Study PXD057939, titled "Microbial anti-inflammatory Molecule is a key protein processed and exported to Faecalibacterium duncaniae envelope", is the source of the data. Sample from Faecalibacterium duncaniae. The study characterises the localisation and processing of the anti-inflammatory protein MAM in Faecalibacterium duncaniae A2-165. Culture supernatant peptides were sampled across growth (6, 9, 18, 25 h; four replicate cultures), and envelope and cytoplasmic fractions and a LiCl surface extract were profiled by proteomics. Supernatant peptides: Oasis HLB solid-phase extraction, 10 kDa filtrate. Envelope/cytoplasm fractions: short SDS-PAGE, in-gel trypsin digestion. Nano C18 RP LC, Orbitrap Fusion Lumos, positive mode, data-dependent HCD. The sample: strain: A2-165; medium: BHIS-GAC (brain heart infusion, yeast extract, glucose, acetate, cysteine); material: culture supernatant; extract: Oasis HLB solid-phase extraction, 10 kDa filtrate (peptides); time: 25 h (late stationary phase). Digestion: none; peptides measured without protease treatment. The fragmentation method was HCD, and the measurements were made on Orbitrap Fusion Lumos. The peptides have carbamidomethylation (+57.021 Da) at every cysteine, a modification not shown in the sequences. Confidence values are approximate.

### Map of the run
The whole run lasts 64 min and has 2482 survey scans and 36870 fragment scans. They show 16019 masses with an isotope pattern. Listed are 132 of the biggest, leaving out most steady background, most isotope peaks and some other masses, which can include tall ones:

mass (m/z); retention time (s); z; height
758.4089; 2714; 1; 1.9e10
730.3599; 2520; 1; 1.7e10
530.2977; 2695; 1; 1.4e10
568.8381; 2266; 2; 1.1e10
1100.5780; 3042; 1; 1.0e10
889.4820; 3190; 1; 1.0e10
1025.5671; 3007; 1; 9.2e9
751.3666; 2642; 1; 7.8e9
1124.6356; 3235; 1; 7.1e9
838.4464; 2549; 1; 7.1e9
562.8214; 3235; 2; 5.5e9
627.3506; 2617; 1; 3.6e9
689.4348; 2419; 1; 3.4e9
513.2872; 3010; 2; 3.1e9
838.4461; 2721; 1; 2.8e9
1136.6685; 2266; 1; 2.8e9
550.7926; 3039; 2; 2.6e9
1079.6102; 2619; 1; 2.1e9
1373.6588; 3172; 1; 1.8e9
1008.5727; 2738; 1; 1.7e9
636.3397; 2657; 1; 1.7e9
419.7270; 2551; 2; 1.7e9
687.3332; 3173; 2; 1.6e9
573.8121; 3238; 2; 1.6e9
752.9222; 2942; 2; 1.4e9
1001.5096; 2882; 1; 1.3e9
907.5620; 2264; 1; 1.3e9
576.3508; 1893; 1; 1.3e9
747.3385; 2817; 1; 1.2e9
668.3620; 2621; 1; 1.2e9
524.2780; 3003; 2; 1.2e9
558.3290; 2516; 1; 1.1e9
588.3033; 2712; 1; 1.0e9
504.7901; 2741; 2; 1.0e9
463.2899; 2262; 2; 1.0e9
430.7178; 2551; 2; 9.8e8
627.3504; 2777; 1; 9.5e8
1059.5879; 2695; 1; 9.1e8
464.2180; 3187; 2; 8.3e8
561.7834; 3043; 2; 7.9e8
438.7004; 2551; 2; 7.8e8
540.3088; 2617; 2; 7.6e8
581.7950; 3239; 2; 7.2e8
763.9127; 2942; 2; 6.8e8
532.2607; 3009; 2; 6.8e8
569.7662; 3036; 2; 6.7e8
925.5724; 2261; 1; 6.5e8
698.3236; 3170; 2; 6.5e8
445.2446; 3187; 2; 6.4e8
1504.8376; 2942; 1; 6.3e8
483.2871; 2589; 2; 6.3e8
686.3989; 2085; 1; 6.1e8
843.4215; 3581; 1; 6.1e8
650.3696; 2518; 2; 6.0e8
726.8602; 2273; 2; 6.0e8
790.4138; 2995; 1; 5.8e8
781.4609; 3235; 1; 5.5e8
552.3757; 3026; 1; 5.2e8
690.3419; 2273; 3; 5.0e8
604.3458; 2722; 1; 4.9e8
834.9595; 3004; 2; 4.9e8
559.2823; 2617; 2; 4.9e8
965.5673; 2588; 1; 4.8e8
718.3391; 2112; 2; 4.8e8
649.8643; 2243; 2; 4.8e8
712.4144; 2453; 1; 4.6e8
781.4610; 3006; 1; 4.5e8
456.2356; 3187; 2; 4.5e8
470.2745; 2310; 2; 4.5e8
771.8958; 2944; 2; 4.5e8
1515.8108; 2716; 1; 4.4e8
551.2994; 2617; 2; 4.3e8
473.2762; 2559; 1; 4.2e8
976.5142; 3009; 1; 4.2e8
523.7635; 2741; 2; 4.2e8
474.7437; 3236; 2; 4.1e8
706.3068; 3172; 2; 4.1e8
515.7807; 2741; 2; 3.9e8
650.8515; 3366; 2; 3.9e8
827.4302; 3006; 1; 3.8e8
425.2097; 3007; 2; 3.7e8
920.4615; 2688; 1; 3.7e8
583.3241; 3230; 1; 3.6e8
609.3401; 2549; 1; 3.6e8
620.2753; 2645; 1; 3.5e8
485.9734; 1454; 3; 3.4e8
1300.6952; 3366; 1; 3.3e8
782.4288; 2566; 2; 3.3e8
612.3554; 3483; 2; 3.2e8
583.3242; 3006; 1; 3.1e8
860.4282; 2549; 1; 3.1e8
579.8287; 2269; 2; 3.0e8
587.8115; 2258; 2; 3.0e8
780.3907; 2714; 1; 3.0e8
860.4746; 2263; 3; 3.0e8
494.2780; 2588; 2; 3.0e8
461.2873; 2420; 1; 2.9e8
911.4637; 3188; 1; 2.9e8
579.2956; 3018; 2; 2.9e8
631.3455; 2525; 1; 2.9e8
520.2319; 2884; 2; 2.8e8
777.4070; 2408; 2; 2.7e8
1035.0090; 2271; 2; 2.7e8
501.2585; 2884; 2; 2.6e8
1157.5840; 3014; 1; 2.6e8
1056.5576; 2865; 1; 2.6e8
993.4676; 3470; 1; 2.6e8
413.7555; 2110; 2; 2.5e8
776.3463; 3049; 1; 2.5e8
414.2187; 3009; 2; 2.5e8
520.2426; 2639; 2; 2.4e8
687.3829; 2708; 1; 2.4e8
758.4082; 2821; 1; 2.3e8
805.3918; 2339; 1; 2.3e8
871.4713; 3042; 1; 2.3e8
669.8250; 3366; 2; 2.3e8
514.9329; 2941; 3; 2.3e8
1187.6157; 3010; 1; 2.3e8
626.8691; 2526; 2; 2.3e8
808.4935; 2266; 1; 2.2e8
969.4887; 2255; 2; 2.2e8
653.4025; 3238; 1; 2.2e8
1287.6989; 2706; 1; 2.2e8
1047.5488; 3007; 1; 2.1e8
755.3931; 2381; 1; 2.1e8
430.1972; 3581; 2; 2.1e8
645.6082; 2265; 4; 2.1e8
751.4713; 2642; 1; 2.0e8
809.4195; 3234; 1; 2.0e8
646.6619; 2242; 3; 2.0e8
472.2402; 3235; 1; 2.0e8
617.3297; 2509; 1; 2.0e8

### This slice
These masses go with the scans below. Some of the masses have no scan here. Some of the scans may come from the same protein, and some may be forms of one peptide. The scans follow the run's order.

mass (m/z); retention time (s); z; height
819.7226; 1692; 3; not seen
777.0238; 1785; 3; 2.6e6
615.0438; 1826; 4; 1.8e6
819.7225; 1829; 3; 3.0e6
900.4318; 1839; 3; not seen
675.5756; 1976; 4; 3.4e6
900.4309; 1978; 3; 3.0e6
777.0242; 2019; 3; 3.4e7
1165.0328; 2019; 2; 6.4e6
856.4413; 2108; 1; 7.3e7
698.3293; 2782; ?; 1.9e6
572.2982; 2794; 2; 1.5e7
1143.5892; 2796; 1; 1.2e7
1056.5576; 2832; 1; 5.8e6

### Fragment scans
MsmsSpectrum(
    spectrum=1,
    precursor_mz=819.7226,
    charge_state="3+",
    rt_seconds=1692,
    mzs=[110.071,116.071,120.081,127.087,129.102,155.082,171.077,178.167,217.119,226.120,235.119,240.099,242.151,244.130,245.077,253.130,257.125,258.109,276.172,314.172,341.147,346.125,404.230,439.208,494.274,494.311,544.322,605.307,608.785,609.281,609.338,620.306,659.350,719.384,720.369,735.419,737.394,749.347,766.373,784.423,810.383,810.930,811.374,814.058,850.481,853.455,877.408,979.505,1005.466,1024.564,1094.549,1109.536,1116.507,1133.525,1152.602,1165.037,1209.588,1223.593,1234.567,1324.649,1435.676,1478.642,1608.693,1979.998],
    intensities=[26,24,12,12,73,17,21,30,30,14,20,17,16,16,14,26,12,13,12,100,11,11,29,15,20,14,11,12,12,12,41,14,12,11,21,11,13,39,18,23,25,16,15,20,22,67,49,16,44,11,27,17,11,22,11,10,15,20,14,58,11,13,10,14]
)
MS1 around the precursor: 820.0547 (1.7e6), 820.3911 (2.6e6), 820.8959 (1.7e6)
Explained peaks:
y1 116.071
y2 253.130
y4 494.311
y5 609.338
y6 737.394
y7 850.481
y9 1094.549
y10 1223.593
y11 1324.649
y19++ 1165.037
b2 276.172
b3 404.230
b5 620.306
b6 749.347
b7 877.408
b7++ 439.208
b8 1005.466
b9 1133.525
b10 1234.567
b12 1478.642
y2-H2O 235.119
y6-H2O 719.384
y6-NH3 720.369
y12-NH3 1435.676
b9-NH3 1116.507
b10-H2O++ 608.785
b10-NH3++ 609.281
EQ-H2O internal 240.099
LQ internal 242.151
DK internal 244.130
ED internal 245.077
QQ internal 257.125
EQ internal 258.109
SEE internal 346.125
DKIH internal 494.274
imm. H 110.071
imm. F 120.081
Potential peptides: {"KFQSEEQQQTEDELQDKIHP": "99%"}
Protein: Beta-casein (CSN2, P02666, Bos taurus), a common contaminant

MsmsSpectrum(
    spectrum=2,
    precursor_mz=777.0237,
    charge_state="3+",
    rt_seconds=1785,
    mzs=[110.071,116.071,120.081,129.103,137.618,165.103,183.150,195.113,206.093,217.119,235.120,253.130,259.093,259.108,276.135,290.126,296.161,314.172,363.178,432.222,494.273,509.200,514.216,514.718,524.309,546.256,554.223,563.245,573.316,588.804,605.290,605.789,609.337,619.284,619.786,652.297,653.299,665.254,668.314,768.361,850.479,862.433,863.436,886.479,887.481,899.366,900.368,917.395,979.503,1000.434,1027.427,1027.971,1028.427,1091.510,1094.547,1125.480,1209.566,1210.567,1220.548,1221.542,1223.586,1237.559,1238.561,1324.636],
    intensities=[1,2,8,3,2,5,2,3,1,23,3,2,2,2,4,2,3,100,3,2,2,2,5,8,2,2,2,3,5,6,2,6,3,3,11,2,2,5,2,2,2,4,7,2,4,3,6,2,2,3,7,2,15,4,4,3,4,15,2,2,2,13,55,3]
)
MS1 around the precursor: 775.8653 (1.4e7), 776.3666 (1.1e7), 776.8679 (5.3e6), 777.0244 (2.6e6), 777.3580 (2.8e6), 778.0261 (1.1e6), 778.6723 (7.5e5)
Compared with scan 1, this peptide measures about 128.10 Da lighter. Shared peaks include scan 1's y1, y2, y5, y7, y9, y10 and y11. Shifted by that mass: scan 1's b3 to 276.135 (b2 here).
Explained peaks:
y1 116.071
y2 253.130
y5 609.337
y7 850.479
y9 1094.547
y10 1223.586
y11 1324.636
y18++ 1091.510
b2 276.135
y2-H2O 235.120
b2-NH3 259.108
imm. H 110.071
imm. F 120.081
Potential peptides: {"FQSEEQQQTEDELQDKIHP": "90%"}
Protein: Beta-casein (CSN2, P02666, Bos taurus), a common contaminant

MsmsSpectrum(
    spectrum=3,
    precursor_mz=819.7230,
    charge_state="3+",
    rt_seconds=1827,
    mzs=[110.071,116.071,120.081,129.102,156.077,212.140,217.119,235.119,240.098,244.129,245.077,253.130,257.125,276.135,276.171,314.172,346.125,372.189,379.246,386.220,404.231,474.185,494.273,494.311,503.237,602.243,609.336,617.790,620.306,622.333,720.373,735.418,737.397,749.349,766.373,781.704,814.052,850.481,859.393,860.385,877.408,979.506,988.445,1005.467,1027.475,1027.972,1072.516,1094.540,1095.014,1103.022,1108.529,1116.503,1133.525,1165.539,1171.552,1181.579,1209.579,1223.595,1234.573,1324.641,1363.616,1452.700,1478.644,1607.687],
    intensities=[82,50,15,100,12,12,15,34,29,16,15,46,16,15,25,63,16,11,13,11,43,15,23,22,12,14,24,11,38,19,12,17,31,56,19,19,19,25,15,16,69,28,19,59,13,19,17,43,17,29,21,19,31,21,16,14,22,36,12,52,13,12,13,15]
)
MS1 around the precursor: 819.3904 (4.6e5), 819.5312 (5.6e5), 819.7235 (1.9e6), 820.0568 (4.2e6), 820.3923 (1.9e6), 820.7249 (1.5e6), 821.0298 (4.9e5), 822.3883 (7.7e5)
Same precursor as scan 1, but 2 min later. Recurring here: that scan's y1, y2, y4, y5, y6, y7, y10 and y11.
Explained peaks:
y1 116.071
y2 253.130
y4 494.311
y5 609.336
y6 737.397
y7 850.481
y10 1223.595
y11 1324.641
y12 1452.700
y17++ 1027.475
b2 276.171
b3 404.231
b5 620.306
b6 749.349
b7 877.408
b8 1005.467
b8++ 503.237
b9 1133.525
b10 1234.573
b10++ 617.790
b11 1363.616
b12 1478.644
b13 1607.687
b18++ 1103.022
b19++ 1171.552
y2-H2O 235.119
y6-NH3 720.373
b3-H2O 386.220
b7-H2O 859.393
b7-NH3 860.385
b8-NH3 988.445
b9-NH3 1116.503
precursor-NH3+++ 814.052
DK internal 244.129
ED internal 245.077
QQ internal 257.125
FQ internal 276.135
SEE internal 346.125
QDK internal 372.189
KIH internal 379.246
QSEE internal 474.185
DKIH internal 494.273
imm. H 110.071
imm. F 120.081
y17++ isotope 1027.972
Potential peptides: {"KFQSEEQQQTEDELQDKIHP": "99%"}
Protein: Beta-casein (CSN2, P02666, Bos taurus), a common contaminant

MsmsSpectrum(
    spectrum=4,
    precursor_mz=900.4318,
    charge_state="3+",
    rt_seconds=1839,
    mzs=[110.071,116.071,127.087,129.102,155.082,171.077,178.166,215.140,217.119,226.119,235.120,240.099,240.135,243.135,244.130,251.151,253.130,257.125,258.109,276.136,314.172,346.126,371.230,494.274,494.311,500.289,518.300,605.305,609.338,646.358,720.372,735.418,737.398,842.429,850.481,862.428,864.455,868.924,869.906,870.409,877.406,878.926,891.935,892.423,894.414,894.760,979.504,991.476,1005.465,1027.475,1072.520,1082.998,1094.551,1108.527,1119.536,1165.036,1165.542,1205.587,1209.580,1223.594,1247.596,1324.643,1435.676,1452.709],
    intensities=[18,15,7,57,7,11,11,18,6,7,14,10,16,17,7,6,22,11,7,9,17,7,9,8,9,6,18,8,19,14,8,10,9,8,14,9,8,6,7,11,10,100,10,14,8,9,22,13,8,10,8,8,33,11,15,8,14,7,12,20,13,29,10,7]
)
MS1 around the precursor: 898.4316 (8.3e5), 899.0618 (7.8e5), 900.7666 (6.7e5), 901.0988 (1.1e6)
Compared with scan 3, the neutral mass is about 242.13 Da heavier. Recurring here: that scan's y4, y5, y6, y7, y10, y11, y12 and y17++. Shifted by that mass: scan 3's b2 to 518.300 (b4 here), b3 to 646.358 (b5 here), b5 to 862.428 (b7 here), b6 to 991.476 (b8 here), b7 to 1119.536 (b9 here).
Explained peaks:
y1 116.071
y2 253.130
y4 494.311
y5 609.338
y6 737.398
y7 850.481
y9 1094.551
y10 1223.594
y11 1324.643
y12 1452.709
y17++ 1027.475
y19++ 1165.036
b2 243.135
b3 371.230
b4 518.300
b5 646.358
b7 862.428
b8 991.476
b9 1119.536
b10 1247.596
y2-H2O 235.120
y6-NH3 720.372
y10-H2O 1205.587
y12-NH3 1435.676
y18-NH3++ 1082.998
b4-H2O 500.289
a2 215.140
precursor-NH3+++ 894.760
EQ-H2O internal 240.099
DK internal 244.130
IH internal 251.151
QQ internal 257.125
EQ internal 258.109
FQ internal 276.136
SEE internal 346.126
DKIH internal 494.274
imm. H 110.071
y19++ isotope 1165.542
Potential peptides: {"IEKFQSEEQQQTEDELQDKIHP": "99%"}
Protein: Beta-casein (CSN2, P02666, Bos taurus), a common contaminant

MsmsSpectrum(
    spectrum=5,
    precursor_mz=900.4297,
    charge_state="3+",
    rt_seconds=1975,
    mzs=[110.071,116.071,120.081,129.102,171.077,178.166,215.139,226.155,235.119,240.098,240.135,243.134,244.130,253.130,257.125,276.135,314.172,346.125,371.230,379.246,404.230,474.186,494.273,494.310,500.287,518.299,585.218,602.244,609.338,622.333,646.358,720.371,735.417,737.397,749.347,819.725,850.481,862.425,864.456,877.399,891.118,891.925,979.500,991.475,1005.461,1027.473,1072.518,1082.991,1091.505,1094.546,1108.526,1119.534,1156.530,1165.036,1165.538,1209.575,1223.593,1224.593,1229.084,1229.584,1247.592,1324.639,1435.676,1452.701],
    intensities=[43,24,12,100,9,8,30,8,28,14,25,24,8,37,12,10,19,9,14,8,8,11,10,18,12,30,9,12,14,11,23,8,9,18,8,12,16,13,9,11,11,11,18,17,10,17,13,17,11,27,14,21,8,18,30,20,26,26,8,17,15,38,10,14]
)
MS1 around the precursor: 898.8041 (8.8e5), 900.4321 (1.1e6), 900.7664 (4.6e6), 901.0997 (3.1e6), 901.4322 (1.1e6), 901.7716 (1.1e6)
The same precursor as scan 4, but 2 min later. Shared peaks include scan 4's y6, y7, y9, y10, y11, y12, y17++ and y19++.
Explained peaks:
y1 116.071
y2 253.130
y4 494.310
y5 609.338
y6 737.397
y7 850.481
y9 1094.546
y10 1223.593
y11 1324.639
y12 1452.701
y17++ 1027.473
y18++ 1091.505
y19++ 1165.036
y20++ 1229.084
y20+++ 819.725
b2 243.134
b3 371.230
b4 518.299
b5 646.358
b7 862.425
b8 991.475
b9 1119.534
b10 1247.592
y2-H2O 235.119
y6-NH3 720.371
y12-NH3 1435.676
y18-NH3++ 1082.991
y19-NH3++ 1156.530
b4-H2O 500.287
b10-H2O 1229.584
a2 215.139
DK internal 244.130
QQ internal 257.125
FQ internal 276.135
SEE internal 346.125
KIH internal 379.246
KFQ internal 404.230
QSEE internal 474.186
DKIH internal 494.273
imm. H 110.071
imm. F 120.081
y19++ isotope 1165.538
y10 isotope 1224.593
Potential peptides: {"IEKFQSEEQQQTEDELQDKIHP": "99%"}
Protein: Beta-casein (CSN2, P02666, Bos taurus), a common contaminant

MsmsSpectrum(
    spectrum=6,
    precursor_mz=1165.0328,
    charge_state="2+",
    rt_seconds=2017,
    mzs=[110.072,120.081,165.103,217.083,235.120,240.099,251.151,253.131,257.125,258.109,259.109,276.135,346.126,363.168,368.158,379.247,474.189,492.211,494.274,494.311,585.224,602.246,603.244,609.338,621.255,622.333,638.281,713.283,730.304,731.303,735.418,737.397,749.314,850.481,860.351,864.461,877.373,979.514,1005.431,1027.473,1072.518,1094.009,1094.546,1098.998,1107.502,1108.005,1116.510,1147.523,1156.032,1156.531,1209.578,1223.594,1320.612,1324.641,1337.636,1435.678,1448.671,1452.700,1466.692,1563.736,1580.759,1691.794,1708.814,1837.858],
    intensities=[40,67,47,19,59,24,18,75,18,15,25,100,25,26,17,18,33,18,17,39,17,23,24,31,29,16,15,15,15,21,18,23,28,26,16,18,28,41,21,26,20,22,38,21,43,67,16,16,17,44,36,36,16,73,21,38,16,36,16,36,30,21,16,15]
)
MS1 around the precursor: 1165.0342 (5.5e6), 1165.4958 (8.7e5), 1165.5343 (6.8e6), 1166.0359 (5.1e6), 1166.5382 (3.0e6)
The same neutral mass as scan 2, at another charge, but 4 min later. The peaks in common include scan 2's b2, y2, y5, y7, y9, y10 and y11.
Explained peaks:
y2 253.131
y4 494.311
y5 609.338
y6 737.397
y7 850.481
y9 1094.546
y10 1223.594
y11 1324.641
y12 1452.700
y13 1580.759
y14 1708.814
y15 1837.858
y17++ 1027.473
b2 276.135
b3 363.168
b4 492.211
b5 621.255
b6 749.314
b7 877.373
b8 1005.431
b18++ 1107.502
y2-H2O 235.120
y12-NH3 1435.678
y13-NH3 1563.736
y14-NH3 1691.794
b2-NH3 259.109
b5-H2O 603.244
b6-H2O 731.303
b7-NH3 860.351
b18-NH3++ 1098.998
precursor-H2O++ 1156.032
precursor-NH3++ 1156.531
SE internal 217.083
EQ-H2O internal 240.099
IH internal 251.151
QQ internal 257.125
EQ internal 258.109
SEE internal 346.126
KIH internal 379.247
DKIH internal 494.274
imm. H 110.072
imm. F 120.081
b18++ isotope 1108.005
Potential peptides: {"FQSEEQQQTEDELQDKIHP": "99%"}
Protein: Beta-casein (CSN2, P02666, Bos taurus), a common contaminant

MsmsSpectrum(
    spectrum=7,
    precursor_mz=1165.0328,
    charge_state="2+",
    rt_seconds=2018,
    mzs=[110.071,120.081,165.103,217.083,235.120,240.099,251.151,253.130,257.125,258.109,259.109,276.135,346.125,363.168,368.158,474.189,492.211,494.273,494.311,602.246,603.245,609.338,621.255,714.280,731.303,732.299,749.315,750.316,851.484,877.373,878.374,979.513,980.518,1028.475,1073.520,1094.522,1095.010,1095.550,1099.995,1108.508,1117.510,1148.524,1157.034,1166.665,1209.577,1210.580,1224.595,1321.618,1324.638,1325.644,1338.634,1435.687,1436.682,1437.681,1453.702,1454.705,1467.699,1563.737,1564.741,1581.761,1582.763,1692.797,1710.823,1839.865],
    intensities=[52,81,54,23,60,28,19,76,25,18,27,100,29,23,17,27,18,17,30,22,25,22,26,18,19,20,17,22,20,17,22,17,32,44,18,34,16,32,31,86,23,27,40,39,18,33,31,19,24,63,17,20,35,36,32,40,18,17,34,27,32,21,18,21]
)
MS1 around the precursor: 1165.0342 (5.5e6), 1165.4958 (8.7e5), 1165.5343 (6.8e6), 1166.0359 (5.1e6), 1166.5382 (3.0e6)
The same precursor as scan 6 and at about the same time. Shared peaks include that scan's b4, b5, b6, b7, y2, y4, y5 and y11.
Explained peaks:
y2 253.130
y4 494.311
y5 609.338
y11 1324.638
b2 276.135
b3 363.168
b4 492.211
b5 621.255
b6 749.315
b7 877.373
y2-H2O 235.120
y12-NH3 1435.687
y13-NH3 1563.737
b2-NH3 259.109
b5-H2O 603.245
b6-H2O 731.303
SEE internal 346.125
DKIH internal 494.273
imm. H 110.071
imm. F 120.081
Potential peptides: {"FQSEEQQQTEDELQDKIHP": "99%"}
Protein: Beta-casein (CSN2, P02666, Bos taurus), a common contaminant

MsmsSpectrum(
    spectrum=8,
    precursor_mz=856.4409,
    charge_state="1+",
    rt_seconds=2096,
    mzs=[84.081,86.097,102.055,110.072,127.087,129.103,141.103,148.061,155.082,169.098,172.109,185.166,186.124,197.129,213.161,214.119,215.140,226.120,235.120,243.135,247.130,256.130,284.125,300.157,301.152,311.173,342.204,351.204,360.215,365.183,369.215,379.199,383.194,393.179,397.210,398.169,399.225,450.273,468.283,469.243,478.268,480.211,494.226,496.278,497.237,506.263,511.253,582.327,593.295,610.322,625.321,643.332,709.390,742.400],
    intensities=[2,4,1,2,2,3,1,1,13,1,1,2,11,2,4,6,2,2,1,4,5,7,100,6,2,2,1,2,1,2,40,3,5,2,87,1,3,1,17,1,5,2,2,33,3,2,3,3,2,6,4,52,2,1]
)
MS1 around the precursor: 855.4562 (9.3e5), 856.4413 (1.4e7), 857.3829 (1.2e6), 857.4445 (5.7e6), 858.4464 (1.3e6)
Explained peaks:
y1 148.061
y2 247.130
y3 360.215
y6 643.332
y7 742.400
b2 214.119
b3 311.173
b5 497.237
b6 610.322
b7 709.390
y3-H2O 342.204
y6-H2O 625.321
b5-NH3 480.211
b6-NH3 593.295
a2 186.124
a5 469.243
a6 582.327
PGE internal 284.125
GEI internal 300.157
VPGE internal 383.194
PGEI internal 397.210
GEIV internal 399.225
PGEIV internal 496.278
imm. L/I 86.097
imm. E 102.055
Potential peptides: {"NVPGEIVE": "99%"}
Protein: Beta-casein (CSN2, P02666, Bos taurus), a common contaminant

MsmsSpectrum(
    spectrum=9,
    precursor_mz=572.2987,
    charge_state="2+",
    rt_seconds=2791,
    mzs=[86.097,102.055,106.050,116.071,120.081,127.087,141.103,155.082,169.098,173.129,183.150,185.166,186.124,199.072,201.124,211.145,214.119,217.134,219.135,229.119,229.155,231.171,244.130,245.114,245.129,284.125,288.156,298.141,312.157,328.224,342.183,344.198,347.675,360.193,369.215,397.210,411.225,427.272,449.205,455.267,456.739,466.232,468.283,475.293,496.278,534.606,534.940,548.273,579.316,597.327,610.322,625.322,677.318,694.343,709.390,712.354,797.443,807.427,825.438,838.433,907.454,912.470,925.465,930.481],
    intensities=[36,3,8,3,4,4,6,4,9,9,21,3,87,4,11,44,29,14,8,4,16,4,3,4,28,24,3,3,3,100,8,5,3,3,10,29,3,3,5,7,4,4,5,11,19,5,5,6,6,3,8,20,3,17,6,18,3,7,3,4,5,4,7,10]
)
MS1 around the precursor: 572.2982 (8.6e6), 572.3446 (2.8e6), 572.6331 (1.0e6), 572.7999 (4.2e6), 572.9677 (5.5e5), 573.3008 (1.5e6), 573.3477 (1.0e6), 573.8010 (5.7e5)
Relative to scan 8, this peptide measures about 287.15 Da heavier. Shared peaks include scan 8's b2, b6 and b7. Shifted by that mass: that scan's y6 to 930.481 (y9 here).
Explained peaks:
y1 106.050
y2 219.135
y9 930.481
b2 214.119
b6 610.322
b7 709.390
b8 838.433
b9 925.465
y2-H2O 201.124
y3-H2O 288.156
y9-H2O 912.470
b9-H2O 907.454
a2 186.124
PGE internal 284.125
PGEI internal 397.210
PGEIV internal 496.278
PGEIVE internal 625.322
imm. L/I 86.097
imm. E 102.055
Potential peptides: {"NVPGEIVESLS": "95%"}
Protein: Beta-casein (CSN2, P02666, Bos taurus), a common contaminant

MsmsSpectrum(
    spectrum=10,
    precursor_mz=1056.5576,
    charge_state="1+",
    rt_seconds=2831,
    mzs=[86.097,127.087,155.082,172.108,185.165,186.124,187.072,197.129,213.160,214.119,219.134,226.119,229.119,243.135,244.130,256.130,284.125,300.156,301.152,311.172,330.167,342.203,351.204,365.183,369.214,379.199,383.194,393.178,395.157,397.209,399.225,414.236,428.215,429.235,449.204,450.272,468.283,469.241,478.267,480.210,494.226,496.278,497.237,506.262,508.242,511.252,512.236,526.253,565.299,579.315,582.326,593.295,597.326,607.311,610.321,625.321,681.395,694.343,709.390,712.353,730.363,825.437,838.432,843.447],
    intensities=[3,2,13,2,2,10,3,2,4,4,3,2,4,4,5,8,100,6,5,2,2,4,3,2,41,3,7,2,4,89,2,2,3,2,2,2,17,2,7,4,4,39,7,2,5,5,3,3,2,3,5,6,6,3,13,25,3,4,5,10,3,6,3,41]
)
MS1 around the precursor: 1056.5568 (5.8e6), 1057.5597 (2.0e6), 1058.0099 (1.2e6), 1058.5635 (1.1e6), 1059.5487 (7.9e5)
Relative to scan 9, the neutral mass is about 87.03 Da lighter. Shared peaks include scan 9's b2, b6, b7 and b8. Shifted by that mass: scan 9's y9 to 843.447 (y8 here).
Explained peaks:
y2 219.134
y8 843.447
b2 214.119
b3 311.172
b5 497.237
b6 610.321
b7 709.390
b8 838.432
y3-H2O 330.167
y4-H2O 429.235
y8-H2O 825.437
b5-NH3 480.210
b6-NH3 593.295
a2 186.124
a5 469.241
a6 582.326
a7 681.395
imm. L/I 86.097
Potential peptides: {"NVPGEIVESL": "99%"}
Protein: Beta-casein (CSN2, P02666, Bos taurus), a common contaminant

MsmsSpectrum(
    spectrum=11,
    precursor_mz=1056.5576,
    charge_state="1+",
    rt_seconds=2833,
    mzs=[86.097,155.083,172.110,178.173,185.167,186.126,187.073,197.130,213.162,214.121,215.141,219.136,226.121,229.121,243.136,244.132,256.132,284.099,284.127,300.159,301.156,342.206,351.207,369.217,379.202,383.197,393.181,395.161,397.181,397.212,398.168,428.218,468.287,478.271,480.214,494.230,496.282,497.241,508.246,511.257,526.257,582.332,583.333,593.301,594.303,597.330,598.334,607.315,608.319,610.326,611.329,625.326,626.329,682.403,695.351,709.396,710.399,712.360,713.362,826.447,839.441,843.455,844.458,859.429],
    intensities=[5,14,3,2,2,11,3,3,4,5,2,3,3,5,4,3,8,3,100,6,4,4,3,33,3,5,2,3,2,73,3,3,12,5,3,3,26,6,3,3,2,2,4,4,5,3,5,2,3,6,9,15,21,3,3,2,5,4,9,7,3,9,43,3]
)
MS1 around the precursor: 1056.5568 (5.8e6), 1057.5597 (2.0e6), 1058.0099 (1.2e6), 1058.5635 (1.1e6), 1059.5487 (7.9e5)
Same precursor as scan 10 and at about the same time. Shared peaks include that scan's b2, b5, b6, b7, y2 and y8.
Explained peaks:
y2 219.136
y8 843.455
b2 214.121
b5 497.241
b6 610.326
b7 709.396
b5-NH3 480.214
b6-NH3 593.301
a2 186.126
a6 582.332
imm. L/I 86.097
Potential peptides: {"NVPGEIVESL": "90%"}
Protein: Beta-casein (CSN2, P02666, Bos taurus), a common contaminant

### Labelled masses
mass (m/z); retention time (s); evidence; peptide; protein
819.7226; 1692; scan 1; KFQSEEQQQTEDELQDKIHP; CSN2 of Bos taurus, a contaminant
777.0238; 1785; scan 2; FQSEEQQQTEDELQDKIHP; CSN2 of Bos taurus, a contaminant
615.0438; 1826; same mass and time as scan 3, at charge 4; KFQSEEQQQTEDELQDKIHP; CSN2 of Bos taurus, a contaminant
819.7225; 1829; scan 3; KFQSEEQQQTEDELQDKIHP; CSN2 of Bos taurus, a contaminant
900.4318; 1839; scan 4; IEKFQSEEQQQTEDELQDKIHP; CSN2 of Bos taurus, a contaminant
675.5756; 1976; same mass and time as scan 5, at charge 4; IEKFQSEEQQQTEDELQDKIHP; CSN2 of Bos taurus, a contaminant
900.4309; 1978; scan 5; IEKFQSEEQQQTEDELQDKIHP; CSN2 of Bos taurus, a contaminant
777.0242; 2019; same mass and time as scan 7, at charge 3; FQSEEQQQTEDELQDKIHP; CSN2 of Bos taurus, a contaminant
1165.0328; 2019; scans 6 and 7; FQSEEQQQTEDELQDKIHP; CSN2 of Bos taurus, a contaminant
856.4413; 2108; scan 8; NVPGEIVE; CSN2 of Bos taurus, a contaminant
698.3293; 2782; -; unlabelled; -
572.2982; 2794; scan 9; NVPGEIVESLS; CSN2 of Bos taurus, a contaminant
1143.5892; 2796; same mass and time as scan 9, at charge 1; NVPGEIVESLS; CSN2 of Bos taurus, a contaminant
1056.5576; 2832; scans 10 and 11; NVPGEIVESL; CSN2 of Bos taurus, a contaminant

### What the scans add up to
- Scans 1, 2, 3, 4, 5, 6, 7, 8, 9, 10 and 11: 6 peptides of Beta-casein (CSN2, P02666, Bos taurus), a common contaminant. These scans cover residues 22-32 and 45-66 of its 224 residues.